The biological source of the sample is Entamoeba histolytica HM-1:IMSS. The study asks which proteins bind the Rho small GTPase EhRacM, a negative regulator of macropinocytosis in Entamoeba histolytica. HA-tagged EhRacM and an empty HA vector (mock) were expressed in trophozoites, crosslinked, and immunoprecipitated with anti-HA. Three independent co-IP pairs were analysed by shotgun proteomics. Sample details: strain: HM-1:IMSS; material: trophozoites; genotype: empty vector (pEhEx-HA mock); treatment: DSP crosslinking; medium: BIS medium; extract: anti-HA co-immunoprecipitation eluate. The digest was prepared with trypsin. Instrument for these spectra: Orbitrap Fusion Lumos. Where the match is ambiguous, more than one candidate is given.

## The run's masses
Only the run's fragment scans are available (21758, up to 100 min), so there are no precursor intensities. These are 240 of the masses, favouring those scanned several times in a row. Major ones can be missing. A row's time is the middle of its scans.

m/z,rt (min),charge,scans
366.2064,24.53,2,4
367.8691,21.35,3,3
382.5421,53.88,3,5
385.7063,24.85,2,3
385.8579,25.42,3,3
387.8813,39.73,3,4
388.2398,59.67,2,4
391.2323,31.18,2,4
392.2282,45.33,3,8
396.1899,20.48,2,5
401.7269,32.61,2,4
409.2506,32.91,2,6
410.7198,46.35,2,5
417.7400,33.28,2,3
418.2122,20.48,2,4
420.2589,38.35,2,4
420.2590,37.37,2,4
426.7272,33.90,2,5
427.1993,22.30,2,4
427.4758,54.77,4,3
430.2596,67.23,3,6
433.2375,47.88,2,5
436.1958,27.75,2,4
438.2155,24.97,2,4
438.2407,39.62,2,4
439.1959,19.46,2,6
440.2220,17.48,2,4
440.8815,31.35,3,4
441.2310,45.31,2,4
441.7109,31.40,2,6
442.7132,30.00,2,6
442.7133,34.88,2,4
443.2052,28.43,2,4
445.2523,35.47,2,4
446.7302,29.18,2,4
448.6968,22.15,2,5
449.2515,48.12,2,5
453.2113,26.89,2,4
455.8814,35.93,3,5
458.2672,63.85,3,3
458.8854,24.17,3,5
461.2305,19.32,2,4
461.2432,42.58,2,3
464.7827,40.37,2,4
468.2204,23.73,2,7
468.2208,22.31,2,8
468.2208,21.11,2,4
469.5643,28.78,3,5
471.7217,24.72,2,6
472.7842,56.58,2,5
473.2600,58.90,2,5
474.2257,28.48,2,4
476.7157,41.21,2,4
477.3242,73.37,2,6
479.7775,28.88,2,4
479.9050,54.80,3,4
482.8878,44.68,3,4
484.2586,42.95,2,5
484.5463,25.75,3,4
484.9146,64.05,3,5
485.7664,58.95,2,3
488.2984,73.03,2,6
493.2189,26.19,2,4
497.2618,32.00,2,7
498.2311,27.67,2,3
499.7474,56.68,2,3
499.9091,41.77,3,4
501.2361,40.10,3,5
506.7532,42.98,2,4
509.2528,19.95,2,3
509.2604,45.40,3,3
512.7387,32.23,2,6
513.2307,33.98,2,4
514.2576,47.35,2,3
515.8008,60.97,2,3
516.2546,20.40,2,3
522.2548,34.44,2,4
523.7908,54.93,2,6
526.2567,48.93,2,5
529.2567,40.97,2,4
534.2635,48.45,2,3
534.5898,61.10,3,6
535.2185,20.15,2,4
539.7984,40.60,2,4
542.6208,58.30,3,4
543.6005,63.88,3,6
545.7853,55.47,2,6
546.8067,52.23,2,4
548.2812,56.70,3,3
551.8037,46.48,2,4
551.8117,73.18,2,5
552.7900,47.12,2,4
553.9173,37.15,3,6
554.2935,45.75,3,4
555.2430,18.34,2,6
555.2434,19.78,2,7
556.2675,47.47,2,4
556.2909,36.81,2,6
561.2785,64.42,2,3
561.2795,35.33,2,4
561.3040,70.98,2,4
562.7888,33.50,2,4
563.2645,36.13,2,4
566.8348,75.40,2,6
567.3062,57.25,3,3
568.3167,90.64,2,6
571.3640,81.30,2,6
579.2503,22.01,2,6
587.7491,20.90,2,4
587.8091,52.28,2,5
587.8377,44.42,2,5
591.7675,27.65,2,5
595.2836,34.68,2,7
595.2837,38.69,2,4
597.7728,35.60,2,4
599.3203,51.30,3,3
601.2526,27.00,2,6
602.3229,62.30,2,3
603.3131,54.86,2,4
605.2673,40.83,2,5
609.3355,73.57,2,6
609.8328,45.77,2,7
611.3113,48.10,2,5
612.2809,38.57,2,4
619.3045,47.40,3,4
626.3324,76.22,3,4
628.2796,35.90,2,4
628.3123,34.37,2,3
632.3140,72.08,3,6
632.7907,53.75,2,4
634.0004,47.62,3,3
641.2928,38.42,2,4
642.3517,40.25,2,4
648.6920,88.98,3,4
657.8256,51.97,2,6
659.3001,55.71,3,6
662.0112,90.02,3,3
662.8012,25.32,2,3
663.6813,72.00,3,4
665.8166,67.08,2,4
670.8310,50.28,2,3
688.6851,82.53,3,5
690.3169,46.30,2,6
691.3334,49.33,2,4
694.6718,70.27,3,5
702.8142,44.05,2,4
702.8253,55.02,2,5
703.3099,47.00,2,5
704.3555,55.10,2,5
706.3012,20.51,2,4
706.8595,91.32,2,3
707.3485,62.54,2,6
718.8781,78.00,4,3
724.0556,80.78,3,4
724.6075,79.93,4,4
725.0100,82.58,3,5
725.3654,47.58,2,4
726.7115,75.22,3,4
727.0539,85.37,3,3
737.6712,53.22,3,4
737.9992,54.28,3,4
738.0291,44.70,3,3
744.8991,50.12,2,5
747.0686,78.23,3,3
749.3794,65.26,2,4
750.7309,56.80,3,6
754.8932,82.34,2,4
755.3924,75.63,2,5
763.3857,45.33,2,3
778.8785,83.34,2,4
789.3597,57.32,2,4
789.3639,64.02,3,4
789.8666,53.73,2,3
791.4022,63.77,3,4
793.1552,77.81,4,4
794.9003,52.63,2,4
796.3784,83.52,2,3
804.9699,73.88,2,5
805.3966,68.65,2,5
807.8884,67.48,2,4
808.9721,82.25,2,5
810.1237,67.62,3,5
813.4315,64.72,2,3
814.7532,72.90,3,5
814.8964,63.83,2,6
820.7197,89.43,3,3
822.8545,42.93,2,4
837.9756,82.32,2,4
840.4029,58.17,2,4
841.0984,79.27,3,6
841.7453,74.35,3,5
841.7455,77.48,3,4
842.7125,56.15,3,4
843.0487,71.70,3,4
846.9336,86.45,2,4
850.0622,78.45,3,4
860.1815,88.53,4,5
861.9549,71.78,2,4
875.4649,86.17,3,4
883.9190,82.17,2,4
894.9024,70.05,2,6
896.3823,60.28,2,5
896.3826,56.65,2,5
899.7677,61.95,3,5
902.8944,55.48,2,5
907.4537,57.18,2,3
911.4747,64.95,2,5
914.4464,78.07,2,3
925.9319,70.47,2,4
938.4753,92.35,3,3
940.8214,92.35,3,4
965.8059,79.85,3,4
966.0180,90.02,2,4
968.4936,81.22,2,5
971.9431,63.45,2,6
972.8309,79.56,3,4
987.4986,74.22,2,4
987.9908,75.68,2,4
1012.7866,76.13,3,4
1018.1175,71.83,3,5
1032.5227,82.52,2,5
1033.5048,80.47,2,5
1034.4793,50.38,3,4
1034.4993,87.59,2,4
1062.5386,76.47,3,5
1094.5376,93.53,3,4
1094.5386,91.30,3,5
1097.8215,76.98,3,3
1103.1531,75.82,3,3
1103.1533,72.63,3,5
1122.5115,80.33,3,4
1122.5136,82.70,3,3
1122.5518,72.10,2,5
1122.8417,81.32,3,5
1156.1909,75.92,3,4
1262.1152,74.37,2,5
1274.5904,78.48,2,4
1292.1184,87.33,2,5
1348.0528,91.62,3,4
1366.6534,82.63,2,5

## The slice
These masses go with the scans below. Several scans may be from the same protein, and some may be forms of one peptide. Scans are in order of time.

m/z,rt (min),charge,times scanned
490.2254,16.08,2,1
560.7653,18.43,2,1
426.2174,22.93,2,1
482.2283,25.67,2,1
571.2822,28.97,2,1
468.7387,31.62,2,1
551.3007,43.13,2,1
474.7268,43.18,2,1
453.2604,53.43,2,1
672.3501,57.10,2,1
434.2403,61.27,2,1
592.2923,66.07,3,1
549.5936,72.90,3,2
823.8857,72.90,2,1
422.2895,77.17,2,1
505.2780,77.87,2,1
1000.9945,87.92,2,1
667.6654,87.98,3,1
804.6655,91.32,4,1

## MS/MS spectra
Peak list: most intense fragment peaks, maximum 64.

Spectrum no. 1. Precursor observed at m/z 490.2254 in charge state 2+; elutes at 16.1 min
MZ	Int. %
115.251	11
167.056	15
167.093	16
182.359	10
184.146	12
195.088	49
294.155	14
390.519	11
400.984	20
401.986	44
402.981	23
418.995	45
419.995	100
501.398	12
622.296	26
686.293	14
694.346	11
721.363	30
Peak labels:
195.088 b2
721.363 y7-CH4SO
622.296 y6-CH4SO
167.093 a2
294.155 b3
686.293 y6
Top candidate: GHVSM[Oxidation]GYGR (fairly confident, 90%)
From: Large ribosomal subunit protein uL15A (rpl27a-1, Q9BI06) (or a close relative)

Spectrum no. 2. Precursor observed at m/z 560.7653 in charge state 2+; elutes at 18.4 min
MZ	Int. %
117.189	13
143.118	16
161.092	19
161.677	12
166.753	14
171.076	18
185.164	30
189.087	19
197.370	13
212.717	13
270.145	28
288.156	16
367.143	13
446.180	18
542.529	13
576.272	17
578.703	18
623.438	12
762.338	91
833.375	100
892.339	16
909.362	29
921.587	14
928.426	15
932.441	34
Peak labels:
833.375 y8
762.338 y7
932.441 y9
270.145 b3-H2O
161.092 a2
189.087 b2
171.076 b2-H2O
576.272 y5
288.156 b3
Top candidate: STVAGENEGTR (fairly confident, 90%)
From: EF-hand domain-containing protein (EHI_106260, B1N3J3)

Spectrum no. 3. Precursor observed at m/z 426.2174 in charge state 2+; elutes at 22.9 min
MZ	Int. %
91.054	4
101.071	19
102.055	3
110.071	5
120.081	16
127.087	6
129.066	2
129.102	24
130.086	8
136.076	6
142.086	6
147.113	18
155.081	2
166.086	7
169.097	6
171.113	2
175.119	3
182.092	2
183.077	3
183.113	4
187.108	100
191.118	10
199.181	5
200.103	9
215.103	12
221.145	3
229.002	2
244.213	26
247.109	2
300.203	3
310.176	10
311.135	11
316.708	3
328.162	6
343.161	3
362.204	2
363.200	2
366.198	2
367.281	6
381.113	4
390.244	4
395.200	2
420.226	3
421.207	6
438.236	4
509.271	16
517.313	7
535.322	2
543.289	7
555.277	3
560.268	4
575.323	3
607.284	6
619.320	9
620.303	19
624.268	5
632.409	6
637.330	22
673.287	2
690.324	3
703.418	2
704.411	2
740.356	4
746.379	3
Peak labels:
187.108 a2
129.102 y1-H2O
637.330 y5
620.303 y5-NH3
101.071 immonium Q
147.113 y1
509.271 y4
215.103 b2
310.176 y2
200.103 int QA
130.086 y1-NH3
421.207 y3-NH3
136.076 immonium Y
328.162 int QAQ
438.236 y3
420.226 y3-H2O
343.161 b3
Top candidate: DVQAQYK (confident, 99%)
From: Large ribosomal subunit protein uL15A (rpl27a-1, Q9BI06)

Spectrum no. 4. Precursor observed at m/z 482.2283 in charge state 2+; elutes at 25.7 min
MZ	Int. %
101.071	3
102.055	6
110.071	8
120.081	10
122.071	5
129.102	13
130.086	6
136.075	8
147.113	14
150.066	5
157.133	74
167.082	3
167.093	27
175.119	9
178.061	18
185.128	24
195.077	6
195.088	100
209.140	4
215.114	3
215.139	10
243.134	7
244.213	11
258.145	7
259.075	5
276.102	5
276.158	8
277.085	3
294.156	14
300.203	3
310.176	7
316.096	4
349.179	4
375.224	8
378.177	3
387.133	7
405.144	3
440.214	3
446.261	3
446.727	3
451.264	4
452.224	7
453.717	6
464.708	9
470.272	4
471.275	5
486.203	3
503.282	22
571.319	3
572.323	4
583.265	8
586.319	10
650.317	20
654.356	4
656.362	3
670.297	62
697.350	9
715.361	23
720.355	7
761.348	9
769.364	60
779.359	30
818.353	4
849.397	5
Against scan 1, the neutral mass is about 15.99 Da lighter. Recurring here: that scan's b2 and b3. Shifted by that mass: that scan's y6 to 670.297.
Peak labels:
195.088 b2
670.297 y6
769.364 y7
167.093 a2
294.156 b3
175.119 y1
583.265 y5
110.071 immonium H
136.075 immonium Y
452.224 y4
453.717 y8++
276.102 int SMG
215.114 y2-NH3
378.177 y3-NH3
Top candidate: GHVSMGYGR (confident, 99%)
From: Large ribosomal subunit protein uL15A (rpl27a-1, Q9BI06) (or a close relative)
Another precursor seems to contribute: ALEM[Oxidation]GAVEK [z=2] - y1 147.113, b2 185.128, y2 276.158, y3 375.224, y4 446.261, y5 503.282, y6 650.317, y7 779.359

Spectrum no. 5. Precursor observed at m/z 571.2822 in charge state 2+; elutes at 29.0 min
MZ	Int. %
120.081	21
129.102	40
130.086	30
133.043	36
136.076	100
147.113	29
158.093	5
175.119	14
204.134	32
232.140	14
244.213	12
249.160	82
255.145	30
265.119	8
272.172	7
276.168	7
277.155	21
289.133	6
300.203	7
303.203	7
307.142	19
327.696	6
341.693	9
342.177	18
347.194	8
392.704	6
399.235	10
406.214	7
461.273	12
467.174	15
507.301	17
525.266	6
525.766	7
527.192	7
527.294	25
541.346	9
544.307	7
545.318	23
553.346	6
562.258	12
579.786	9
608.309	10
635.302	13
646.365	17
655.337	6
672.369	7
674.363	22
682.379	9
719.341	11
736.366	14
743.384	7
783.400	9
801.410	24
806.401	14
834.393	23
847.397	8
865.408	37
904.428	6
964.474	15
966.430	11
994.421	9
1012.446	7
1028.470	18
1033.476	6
Peak labels:
136.076 immonium Y
249.160 a2
129.102 y1-H2O
865.408 y8
204.134 y2
130.086 y1-NH3
147.113 y1
801.410 y8-CH4SO
277.155 b2
1028.470 y9
964.474 y9-CH4SO
736.366 y7
461.273 y5
719.341 y7-NH3
608.309 y6
847.397 y8-H2O
303.203 y3
672.369 y7-CH4SO
544.307 y6-CH4SO
Top candidate: LYEQM[Oxidation]GTVGK (confident, 99%)
From: EF-hand domain-containing protein (EHI_106260, B1N3J3)

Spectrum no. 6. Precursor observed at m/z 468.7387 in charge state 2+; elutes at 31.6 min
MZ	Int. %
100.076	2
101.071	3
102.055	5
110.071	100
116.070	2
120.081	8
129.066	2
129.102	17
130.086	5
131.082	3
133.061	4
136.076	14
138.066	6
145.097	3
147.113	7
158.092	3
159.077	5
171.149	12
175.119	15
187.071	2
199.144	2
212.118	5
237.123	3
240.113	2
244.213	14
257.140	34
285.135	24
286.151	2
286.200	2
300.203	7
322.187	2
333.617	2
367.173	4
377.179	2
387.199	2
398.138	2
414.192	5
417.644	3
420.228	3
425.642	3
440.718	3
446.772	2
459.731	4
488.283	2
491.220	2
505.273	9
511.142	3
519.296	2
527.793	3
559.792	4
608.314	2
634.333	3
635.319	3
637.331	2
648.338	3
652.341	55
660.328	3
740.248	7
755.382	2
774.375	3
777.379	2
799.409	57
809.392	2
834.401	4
Peak labels:
110.071 immonium H
799.409 y6
652.341 y5
257.140 a2
285.135 b2
175.119 y1
505.273 y4
120.081 immonium F
414.192 b3-H2O
459.731 precursor-H2O++
635.319 y5-NH3
101.071 immonium Q
158.092 y1-NH3
634.333 y5-H2O
286.151 y2-NH3
387.199 y3-NH3
Top candidate: HFFTTQR (confident, 99%)
From: J domain-containing protein (EHI_200560, C4M3X2)

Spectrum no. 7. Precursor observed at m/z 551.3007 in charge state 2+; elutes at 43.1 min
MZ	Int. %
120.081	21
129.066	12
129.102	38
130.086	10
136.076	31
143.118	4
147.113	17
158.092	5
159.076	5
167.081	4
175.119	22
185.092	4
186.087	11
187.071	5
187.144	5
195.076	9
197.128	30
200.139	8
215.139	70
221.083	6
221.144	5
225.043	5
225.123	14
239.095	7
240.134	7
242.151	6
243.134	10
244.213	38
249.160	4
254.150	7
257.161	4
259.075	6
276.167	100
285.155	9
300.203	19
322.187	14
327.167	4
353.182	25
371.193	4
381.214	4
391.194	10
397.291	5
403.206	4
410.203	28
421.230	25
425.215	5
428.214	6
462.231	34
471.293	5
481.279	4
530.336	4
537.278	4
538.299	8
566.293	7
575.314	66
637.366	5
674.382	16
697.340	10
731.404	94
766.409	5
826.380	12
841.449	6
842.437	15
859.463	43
Peak labels:
276.167 y2
731.404 y7
215.139 a2
575.314 y5
859.463 y8
462.231 y4
410.203 b4-H2O
353.182 b3-H2O
421.230 y8-H2O++
175.119 y1
674.382 y6
842.437 y8-NH3
225.123 b2-H2O
186.087 int QG
391.194 y3
243.134 b2
285.155 int QGV
841.449 y8-H2O
242.151 int IQ
428.214 b4
159.076 int AD-CO
187.071 int AD
158.092 y1-NH3
371.193 b3
Top candidate: EIQGVIADTR (confident, 99%)
From: UDENN domain-containing protein (EHI_161870, C4M6N0)

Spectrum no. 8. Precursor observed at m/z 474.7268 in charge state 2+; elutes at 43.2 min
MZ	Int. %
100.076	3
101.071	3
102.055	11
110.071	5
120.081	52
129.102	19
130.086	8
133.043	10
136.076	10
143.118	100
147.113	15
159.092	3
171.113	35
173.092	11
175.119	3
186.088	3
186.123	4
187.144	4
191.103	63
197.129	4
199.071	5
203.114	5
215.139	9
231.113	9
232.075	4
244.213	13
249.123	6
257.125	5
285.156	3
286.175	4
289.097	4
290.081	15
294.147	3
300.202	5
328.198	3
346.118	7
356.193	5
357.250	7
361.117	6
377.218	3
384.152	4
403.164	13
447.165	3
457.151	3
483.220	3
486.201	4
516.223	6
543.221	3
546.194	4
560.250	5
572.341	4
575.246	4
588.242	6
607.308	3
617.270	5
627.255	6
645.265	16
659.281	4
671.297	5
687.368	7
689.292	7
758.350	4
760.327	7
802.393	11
Peak labels:
143.118 a2
191.103 y2
171.113 b2
645.265 b7
290.081 int C[Carbamidomethyl]E
403.164 int C[Carbamidomethyl]EL
102.055 immonium E
173.092 y2-H2O
133.043 immonium C(cam)
215.139 int LT
760.327 y8-H2O
346.118 int GGAC[Carbamidomethyl]
627.255 b7-H2O
361.117 int AC[Carbamidomethyl]E
516.223 b6
356.193 b5
617.270 a7
187.144 int LT-CO
232.075 int AC[Carbamidomethyl]
286.175 y3-H2O
289.097 int GAC[Carbamidomethyl]
758.350 b8
197.129 int LT-H2O
575.246 y5-H2O
285.156 b4
328.198 a5
186.088 int GGA
Top candidate: AVGGAC[Carbamidomethyl]ELTA (confident, 99%)
From: Large ribosomal subunit protein uL15A (rpl27a-1, Q9BI06) (or a close relative)

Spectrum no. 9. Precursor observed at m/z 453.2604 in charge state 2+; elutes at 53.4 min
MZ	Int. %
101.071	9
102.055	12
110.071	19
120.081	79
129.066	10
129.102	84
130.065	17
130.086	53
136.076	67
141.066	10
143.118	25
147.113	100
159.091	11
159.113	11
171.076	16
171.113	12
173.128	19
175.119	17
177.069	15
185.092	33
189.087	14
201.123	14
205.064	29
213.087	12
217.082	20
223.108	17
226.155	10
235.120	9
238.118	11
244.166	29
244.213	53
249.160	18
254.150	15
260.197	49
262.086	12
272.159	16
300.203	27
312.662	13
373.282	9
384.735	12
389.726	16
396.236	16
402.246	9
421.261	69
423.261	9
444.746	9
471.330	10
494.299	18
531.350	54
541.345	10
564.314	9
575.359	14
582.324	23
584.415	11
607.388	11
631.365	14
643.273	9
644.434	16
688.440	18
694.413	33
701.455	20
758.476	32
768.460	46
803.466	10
Peak labels:
147.113 y1
129.102 y1-H2O
421.261 precursor-CH4SO++
531.350 y5
130.086 y1-NH3
260.197 y2
758.476 y8
205.064 b2
582.324 b7-CH4SO
701.455 y7
644.434 y6
272.159 int IGT
254.150 int IGT-H2O
177.069 a2
262.086 b3
141.066 b2-CH4SO
444.746 precursor-NH3++
373.282 y3
Top candidate: M[Oxidation]GGIGTLLK (confident, 99%)
From: J domain-containing protein (EHI_200560, C4M3X2)

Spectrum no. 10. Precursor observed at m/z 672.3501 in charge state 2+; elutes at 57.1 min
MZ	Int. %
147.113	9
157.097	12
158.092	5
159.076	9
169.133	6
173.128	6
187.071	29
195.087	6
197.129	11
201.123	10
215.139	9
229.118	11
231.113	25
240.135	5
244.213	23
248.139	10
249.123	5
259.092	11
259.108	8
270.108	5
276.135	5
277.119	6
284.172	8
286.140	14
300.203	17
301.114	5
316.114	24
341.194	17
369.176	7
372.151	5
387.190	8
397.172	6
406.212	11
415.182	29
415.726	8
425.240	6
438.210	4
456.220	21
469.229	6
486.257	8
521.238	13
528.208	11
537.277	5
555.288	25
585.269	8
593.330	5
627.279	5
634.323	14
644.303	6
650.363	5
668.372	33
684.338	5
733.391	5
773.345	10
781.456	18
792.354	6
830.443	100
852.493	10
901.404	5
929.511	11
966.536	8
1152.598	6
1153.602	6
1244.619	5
Peak labels:
830.443 y7
415.182 b4
316.114 int GEE
286.140 b3
634.323 y5
521.238 y4
157.097 b2
406.212 y3
929.511 y8
147.113 y1
387.190 a4
415.726 y7++
585.269 int PVIDC[Carbamidomethyl]
425.240 int EVPV
397.172 b4-H2O
733.391 y6
1244.619 y11
684.338 int PVIDC[Carbamidomethyl]V
Top candidate: VGEEVPVIDC[Carbamidomethyl]VK (confident, 99%)
From: Large ribosomal subunit protein uL15A (rpl27a-1, Q9BI06)

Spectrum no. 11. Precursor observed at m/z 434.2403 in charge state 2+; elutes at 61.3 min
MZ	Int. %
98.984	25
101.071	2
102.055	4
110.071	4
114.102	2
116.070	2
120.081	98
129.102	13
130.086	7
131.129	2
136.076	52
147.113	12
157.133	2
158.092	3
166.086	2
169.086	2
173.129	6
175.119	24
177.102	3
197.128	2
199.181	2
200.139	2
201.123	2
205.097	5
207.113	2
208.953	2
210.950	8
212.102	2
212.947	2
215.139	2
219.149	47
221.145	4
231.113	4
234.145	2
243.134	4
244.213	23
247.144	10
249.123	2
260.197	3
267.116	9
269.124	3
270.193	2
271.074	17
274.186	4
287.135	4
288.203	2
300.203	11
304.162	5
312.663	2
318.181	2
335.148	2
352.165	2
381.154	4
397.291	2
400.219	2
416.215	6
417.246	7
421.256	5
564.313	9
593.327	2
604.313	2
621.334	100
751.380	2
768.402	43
Peak labels:
621.334 y5
120.081 immonium F
219.149 a2
768.402 y6
175.119 y1
247.144 b2
564.313 b5
417.246 y3
205.097 int FG
304.162 b3
102.055 immonium E
287.135 y2-NH3
243.134 int IE
177.102 int FG-CO
158.092 y1-NH3
318.181 int GFI
604.313 y5-NH3
400.219 y3-NH3
215.139 int IE-CO
751.380 y6-NH3
352.165 int FGF
Top candidate: VFGFIER (confident, 99%)
From: EF-hand domain-containing protein (EHI_106260, B1N3J3)

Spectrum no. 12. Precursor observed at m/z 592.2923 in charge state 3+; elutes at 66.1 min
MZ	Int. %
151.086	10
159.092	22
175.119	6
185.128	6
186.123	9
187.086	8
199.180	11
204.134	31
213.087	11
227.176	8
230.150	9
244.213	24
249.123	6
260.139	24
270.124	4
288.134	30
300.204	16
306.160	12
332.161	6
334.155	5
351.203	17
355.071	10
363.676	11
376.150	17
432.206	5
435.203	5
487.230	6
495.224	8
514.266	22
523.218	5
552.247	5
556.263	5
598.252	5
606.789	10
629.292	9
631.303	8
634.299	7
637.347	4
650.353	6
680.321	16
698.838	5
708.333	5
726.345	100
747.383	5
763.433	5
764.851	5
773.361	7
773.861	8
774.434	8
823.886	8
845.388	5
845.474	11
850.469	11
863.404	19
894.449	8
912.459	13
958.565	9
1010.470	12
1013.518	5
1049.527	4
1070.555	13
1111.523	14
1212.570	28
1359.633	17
Peak labels:
726.345 y6
204.134 y2
288.134 int TW
1212.570 y10
260.139 int TW-CO
514.266 y4
159.092 immonium W
863.404 y7
1359.633 y11
376.150 int PDY
351.203 y3
680.321 y11++
1111.523 y9
912.459 b7
306.160 int WF-CO
1010.470 y8
213.087 int PD
363.676 y6++
606.789 y10++
629.292 y5
186.123 y2-H2O
230.150 b2
773.861 y12++ 13C
631.303 b10++
894.449 b7-H2O
823.886 y13++
773.361 y12++
249.123 y4-NH3++
487.230 int TTFH
556.263 y9++
334.155 int WF
845.388 y7-H2O
708.333 y6-H2O
432.206 y7++
764.851 y12-NH3++
435.203 int TWF
747.383 b6-H2O
523.218 int PDYF
1049.527 b8
270.124 int TW-H2O
Top candidate: KTWFTTFHPDYFGK (confident, 99%)
From: Large ribosomal subunit protein uL15A (rpl27a-1, Q9BI06) (or a close relative)
Another precursor seems to contribute: IGYSLFEQVK [z=2] - y5 650.353, y6 763.433, y7 850.469, y9 1070.555

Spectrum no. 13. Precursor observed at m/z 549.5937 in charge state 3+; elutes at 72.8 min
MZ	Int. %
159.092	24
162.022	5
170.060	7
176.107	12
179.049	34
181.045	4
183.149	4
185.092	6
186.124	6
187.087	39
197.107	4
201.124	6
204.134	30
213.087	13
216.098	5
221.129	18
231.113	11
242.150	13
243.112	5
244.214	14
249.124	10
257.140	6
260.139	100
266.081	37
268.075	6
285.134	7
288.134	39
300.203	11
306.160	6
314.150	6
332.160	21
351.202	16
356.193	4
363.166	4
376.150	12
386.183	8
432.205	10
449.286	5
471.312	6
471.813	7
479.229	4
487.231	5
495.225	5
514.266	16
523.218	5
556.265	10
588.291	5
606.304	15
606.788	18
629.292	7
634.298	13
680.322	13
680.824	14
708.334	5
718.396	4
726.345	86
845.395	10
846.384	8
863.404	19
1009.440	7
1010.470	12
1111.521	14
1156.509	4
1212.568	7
Against scan 12, the neutral mass is about 128.10 Da lighter. Shared peaks include scan 12's y7, y7++, y8, y9, y9++, y10, y10++ and y11++.
Peak labels:
260.139 a2
726.345 y6
288.134 b2
204.134 y2
159.092 immonium W
863.404 y7
606.788 y10++
514.266 y4
351.202 y3
1111.521 y9
680.824 y11++ 13C
680.322 y11++
213.087 int PD
176.107 y3++
1010.470 y8
376.150 int PDY
556.265 y9++
845.395 y7-H2O
249.124 y4-NH3++
432.205 y7++
846.384 y7-NH3
386.183 int TFH
285.134 int FH
629.292 y5
1212.568 y10
257.140 int FH-CO
186.124 y2-H2O
185.092 int PD-CO
523.218 int PDYF
487.231 int TTFH
708.334 y6-H2O
Top candidate: TWFTTFHPDYFGK (confident, 99%)
From: Large ribosomal subunit protein uL15A (rpl27a-1, Q9BI06) (or a close relative)

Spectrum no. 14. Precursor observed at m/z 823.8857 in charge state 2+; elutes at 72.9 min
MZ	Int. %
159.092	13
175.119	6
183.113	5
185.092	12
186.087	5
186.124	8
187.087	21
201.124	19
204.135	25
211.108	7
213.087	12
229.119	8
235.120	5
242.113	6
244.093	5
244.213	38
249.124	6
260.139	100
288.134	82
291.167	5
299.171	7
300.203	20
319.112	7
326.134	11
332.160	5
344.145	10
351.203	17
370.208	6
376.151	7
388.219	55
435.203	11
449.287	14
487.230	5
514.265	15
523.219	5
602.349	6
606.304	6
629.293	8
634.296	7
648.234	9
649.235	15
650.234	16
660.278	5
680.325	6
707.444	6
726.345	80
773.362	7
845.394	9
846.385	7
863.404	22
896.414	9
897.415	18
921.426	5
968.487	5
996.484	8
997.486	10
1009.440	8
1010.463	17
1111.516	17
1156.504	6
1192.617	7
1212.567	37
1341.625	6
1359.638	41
The same neutral mass as scan 13, at another charge and at about the same time. The peaks in common include scan 13's y3, y4, y5, y6, y7, y9, y10 and y11++.
Peak labels:
260.139 a2
288.134 b2
726.345 y6
1359.638 y11
1212.567 y10
204.135 y2
863.404 y7
351.203 y3
1111.516 y9
514.265 y4
159.092 immonium W
213.087 int PD
185.092 int PD-CO
435.203 b3
845.394 y7-H2O
186.124 y2-H2O
629.293 y5
376.151 int PDY
846.385 y7-NH3
773.362 y12++
1341.625 y11-H2O
680.325 y11++
249.124 int FT
487.230 int TTFH
921.426 b7
235.120 int HP
523.219 int PDYF
Top candidate: TWFTTFHPDYFGK (confident, 99%)
From: Large ribosomal subunit protein uL15A (rpl27a-1, Q9BI06) (or a close relative)

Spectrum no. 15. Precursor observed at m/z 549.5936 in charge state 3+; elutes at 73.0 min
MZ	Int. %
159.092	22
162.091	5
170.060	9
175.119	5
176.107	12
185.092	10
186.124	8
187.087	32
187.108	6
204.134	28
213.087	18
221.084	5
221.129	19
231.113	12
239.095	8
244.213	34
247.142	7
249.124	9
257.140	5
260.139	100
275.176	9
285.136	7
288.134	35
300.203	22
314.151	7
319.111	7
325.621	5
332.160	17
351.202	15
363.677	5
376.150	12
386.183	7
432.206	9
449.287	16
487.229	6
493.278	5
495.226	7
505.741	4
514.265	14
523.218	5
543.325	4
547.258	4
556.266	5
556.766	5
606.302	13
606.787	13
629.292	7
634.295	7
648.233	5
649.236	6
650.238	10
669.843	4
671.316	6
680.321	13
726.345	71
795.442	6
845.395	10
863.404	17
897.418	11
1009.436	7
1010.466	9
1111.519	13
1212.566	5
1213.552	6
The same precursor as scan 13 and at about the same time. The peaks in common include scan 13's y7, y7++, y8, y9, y9++, y10, y10++ and y11++.
Peak labels:
260.139 a2
726.345 y6
288.134 b2
204.134 y2
159.092 immonium W
213.087 int PD
863.404 y7
351.202 y3
514.265 y4
680.321 y11++
1111.519 y9
606.787 y10++
376.150 int PDY
176.107 y3++
185.092 int PD-CO
845.395 y7-H2O
432.206 y7++
249.124 y4-NH3++
1010.466 y8
186.124 y2-H2O
386.183 int TFH
285.136 int FH
629.292 y5
187.108 y2-NH3
671.316 y11-H2O++
487.229 int TTFH
523.218 int PDYF
363.677 y6++
556.766 y9++ 13C
556.266 y9++
257.140 int FH-CO
1212.566 y10
547.258 y9-H2O++
505.741 y8++
Top candidate: TWFTTFHPDYFGK (confident, 99%)
From: Large ribosomal subunit protein uL15A (rpl27a-1, Q9BI06) (or a close relative)

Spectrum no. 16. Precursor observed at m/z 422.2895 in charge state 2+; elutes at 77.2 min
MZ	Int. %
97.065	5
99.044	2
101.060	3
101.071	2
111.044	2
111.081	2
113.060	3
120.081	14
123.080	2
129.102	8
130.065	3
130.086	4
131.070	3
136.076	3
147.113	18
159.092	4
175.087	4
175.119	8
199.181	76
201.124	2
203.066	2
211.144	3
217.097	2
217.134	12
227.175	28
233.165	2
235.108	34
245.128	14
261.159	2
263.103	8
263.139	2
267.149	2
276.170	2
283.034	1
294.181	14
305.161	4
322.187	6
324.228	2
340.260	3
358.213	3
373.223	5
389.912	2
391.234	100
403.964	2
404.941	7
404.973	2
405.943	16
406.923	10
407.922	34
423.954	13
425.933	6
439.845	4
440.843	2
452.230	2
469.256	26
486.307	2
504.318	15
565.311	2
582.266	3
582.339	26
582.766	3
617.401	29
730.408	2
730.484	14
Peak labels:
391.234 y3
199.181 a2
617.401 y5
227.175 b2
147.113 y1
504.318 y4
120.081 immonium F
730.484 y6
294.181 y2
245.128 int PF
217.134 int PF-CO
129.102 y1-H2O
373.223 y3-H2O
130.086 y1-NH3
211.144 int LP
340.260 b3
358.213 int LPF
324.228 int LLP
486.307 y4-H2O
276.170 y2-H2O
Top candidate: LLLLPFK (confident, 99%)
From: UDENN domain-containing protein (EHI_161870, C4M6N0)

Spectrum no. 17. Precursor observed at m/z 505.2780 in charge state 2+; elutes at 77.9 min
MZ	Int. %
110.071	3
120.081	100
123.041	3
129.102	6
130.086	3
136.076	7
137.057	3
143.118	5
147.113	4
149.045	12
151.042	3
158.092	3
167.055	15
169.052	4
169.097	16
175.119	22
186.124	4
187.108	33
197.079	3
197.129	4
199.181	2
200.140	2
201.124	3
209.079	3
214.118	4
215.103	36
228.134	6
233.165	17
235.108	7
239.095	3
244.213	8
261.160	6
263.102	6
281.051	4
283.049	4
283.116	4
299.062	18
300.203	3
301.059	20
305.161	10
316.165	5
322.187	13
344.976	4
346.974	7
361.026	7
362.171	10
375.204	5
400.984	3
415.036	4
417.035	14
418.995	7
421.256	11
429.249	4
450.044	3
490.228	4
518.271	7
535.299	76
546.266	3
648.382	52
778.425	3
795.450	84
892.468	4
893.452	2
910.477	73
Peak labels:
120.081 immonium F
795.450 y6
535.299 y4
910.477 y7
648.382 y5
215.103 b2
187.108 a2
175.119 y1
233.165 int FL-CO
322.187 y2
421.256 y3
362.171 b3
305.161 y2-NH3
235.108 int DF-CO
518.271 y4-NH3
261.160 int FL
228.134 int LN
263.102 int DF
375.204 int FLN
186.124 int NV-CO
490.228 int DFLN
892.468 y7-H2O
214.118 int NV
158.092 y1-NH3
778.425 y6-NH3
200.140 int LN-CO
893.452 y7-NH3
Top candidate: VDFLNVFR (confident, 99%)
From: EF-hand domain-containing protein (EHI_106260, B1N3J3)

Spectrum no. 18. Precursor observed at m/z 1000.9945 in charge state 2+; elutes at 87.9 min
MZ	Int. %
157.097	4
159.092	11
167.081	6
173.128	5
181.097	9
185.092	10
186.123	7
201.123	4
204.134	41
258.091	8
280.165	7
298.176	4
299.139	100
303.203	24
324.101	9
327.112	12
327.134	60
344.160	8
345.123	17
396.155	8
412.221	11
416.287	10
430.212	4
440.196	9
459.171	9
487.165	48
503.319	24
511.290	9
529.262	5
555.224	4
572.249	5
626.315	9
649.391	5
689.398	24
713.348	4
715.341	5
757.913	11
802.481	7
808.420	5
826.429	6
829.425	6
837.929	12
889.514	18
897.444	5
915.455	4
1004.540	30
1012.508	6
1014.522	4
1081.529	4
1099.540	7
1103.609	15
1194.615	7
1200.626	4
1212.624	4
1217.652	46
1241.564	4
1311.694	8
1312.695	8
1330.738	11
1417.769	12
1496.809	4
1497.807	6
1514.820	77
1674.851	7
Peak labels:
299.139 a2
1514.820 y14
327.134 b2
487.165 b3
1217.652 y11
204.134 y2
1004.540 y9
689.398 y6
303.203 y3
503.319 y5
889.514 y8
345.123 int C[Carbamidomethyl]PS
1103.609 y10
327.112 int C[Carbamidomethyl]PS-H2O
1417.769 y13
837.929 y15++
1330.738 y12
159.092 immonium W
757.913 y14++
412.221 int PSIN
185.092 int PS
416.287 y4
511.290 int PSINV
459.171 a3
626.315 int PSINVD
324.101 int YC[Carbamidomethyl]
258.091 int C[Carbamidomethyl]P
802.481 y7
280.165 int PSI-H2O
186.123 y2-H2O
1674.851 y15
167.081 int PS-H2O
1497.807 y14-NH3
173.128 int SI-CO
1200.626 y11-NH3
298.176 int PSI
1496.809 y14-H2O
201.123 int SI
157.097 int VG
Top candidate: YYC[Carbamidomethyl]PSINVDSLWSLVGK (confident, 99%)
From: Large ribosomal subunit protein uL15A (rpl27a-1, Q9BI06) (or a close relative)

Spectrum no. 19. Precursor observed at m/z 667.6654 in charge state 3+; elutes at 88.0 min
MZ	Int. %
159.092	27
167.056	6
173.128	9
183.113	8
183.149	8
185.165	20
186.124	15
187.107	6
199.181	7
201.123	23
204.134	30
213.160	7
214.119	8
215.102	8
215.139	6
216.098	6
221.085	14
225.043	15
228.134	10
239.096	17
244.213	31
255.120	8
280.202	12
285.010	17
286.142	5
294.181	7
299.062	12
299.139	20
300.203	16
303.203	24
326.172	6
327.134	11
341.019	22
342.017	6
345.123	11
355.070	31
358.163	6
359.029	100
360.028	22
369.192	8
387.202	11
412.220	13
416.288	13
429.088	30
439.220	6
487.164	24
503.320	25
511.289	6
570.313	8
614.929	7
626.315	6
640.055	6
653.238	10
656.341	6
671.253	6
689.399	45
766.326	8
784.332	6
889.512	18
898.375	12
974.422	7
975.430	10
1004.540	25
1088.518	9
The same neutral mass as scan 18, in a different charge state and at about the same time. The peaks in common include scan 18's b3, y2, y3, y4, y5, y6, y8 and y9.
Peak labels:
689.399 y6
204.134 y2
159.092 immonium W
503.320 y5
1004.540 y9
487.164 b3
303.203 y3
299.139 a2
889.512 y8
186.124 y2-H2O
412.220 int PSIN
416.288 y4
898.375 b7
345.123 int C[Carbamidomethyl]PS
387.202 int SLW
327.134 b2
653.238 b5-H2O
369.192 int SLW-H2O
766.326 b6-H2O
671.253 b5
511.289 int PSINV
784.332 b6
626.315 int PSINVD
187.107 y2-NH3
Top candidate: YYC[Carbamidomethyl]PSINVDSLWSLVGK (confident, 99%)
From: Large ribosomal subunit protein uL15A (rpl27a-1, Q9BI06) (or a close relative)

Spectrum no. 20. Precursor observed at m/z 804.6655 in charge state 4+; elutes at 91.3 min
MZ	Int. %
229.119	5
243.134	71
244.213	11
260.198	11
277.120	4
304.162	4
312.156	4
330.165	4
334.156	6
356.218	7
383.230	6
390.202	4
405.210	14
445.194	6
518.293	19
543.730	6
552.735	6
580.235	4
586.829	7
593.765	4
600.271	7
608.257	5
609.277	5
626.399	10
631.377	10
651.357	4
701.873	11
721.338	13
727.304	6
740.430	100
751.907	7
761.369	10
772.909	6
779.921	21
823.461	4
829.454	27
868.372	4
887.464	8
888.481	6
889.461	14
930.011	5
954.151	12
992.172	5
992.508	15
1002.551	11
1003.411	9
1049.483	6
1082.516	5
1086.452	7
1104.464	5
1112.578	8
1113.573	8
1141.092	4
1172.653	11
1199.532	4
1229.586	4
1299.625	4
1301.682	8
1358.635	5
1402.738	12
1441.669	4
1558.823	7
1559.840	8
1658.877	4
Peak labels:
243.134 b2
829.454 y15++
779.921 y14++
889.461 y7
721.338 b12-H2O++
1402.738 y12
954.151 y25+++
701.873 y12++
260.198 y2
1172.653 y10
1002.551 y8
761.369 y6
1301.682 y11
1559.840 y14 13C
1558.823 y14
586.829 y10++
356.218 b3
727.304 int PESHEF
1358.635 b11
1082.516 b9
1441.669 b12-H2O
330.165 int ETV
277.120 int EF
580.235 int PESHE
1141.092 y20++
651.357 y11++
312.156 int ETV-H2O
1229.586 b10
Top candidate: LELPESHEFFETVVGVTEGLIKEENEIK (confident, 99%)
From: EF-hand domain-containing protein (EHI_106260, B1N3J3)

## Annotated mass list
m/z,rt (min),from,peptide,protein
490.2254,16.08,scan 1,GHVSM[Oxidation]GYGR,rpl27a-1 (or a close relative)
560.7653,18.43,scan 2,STVAGENEGTR,EF-hand domain-containing protein (B1N3J3)
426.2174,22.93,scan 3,DVQAQYK,rpl27a-1
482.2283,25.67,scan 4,GHVSMGYGR,rpl27a-1 (or a close relative)
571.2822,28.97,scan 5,LYEQM[Oxidation]GTVGK,EF-hand domain-containing protein (B1N3J3)
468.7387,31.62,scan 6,HFFTTQR,J domain-containing protein (C4M3X2)
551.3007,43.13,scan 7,EIQGVIADTR,UDENN domain-containing protein (C4M6N0)
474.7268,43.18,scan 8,AVGGAC[Carbamidomethyl]ELTA,rpl27a-1 (or a close relative)
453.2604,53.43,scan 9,M[Oxidation]GGIGTLLK,J domain-containing protein (C4M3X2)
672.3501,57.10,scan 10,VGEEVPVIDC[Carbamidomethyl]VK,rpl27a-1
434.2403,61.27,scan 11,VFGFIER,EF-hand domain-containing protein (B1N3J3)
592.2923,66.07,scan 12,KTWFTTFHPDYFGK,rpl27a-1 (or a close relative)
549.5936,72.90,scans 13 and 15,TWFTTFHPDYFGK,rpl27a-1 (or a close relative)
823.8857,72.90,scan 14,TWFTTFHPDYFGK,rpl27a-1 (or a close relative)
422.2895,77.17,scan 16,LLLLPFK,UDENN domain-containing protein (C4M6N0)
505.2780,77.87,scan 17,VDFLNVFR,EF-hand domain-containing protein (B1N3J3)
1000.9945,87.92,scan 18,YYC[Carbamidomethyl]PSINVDSLWSLVGK,rpl27a-1 (or a close relative)
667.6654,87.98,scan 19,YYC[Carbamidomethyl]PSINVDSLWSLVGK,rpl27a-1 (or a close relative)
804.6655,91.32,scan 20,LELPESHEFFETVVGVTEGLIKEENEIK,EF-hand domain-containing protein (B1N3J3)

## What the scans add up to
- Scans 1, 3, 4, 8, 10, 12, 13, 14, 15, 18 and 19: 7 peptides of Large ribosomal subunit protein uL15A (rpl27a-1, Q9BI06). These scans cover residues 13-21, 42-55, 68-91, 95-106 and 140-149 of its 149 residues. 5 of the peptides could also come from a close relative.
- Scans 2, 5, 11, 17 and 20: 5 peptides of EF-hand domain-containing protein (EHI_106260, B1N3J3). These scans cover residues 230-240, 913-920, 1840-1867, 1916-1922 and 2279-2288 of its 2532 residues.
- Scans 6 and 9: 2 peptides of J domain-containing protein (EHI_200560, C4M3X2). These scans cover residues 298-304 and 1358-1366 of its 2044 residues.
- Scans 7 and 16: 2 peptides of UDENN domain-containing protein (EHI_161870, C4M6N0). These scans cover residues 137-143 and 243-252 of its 412 residues.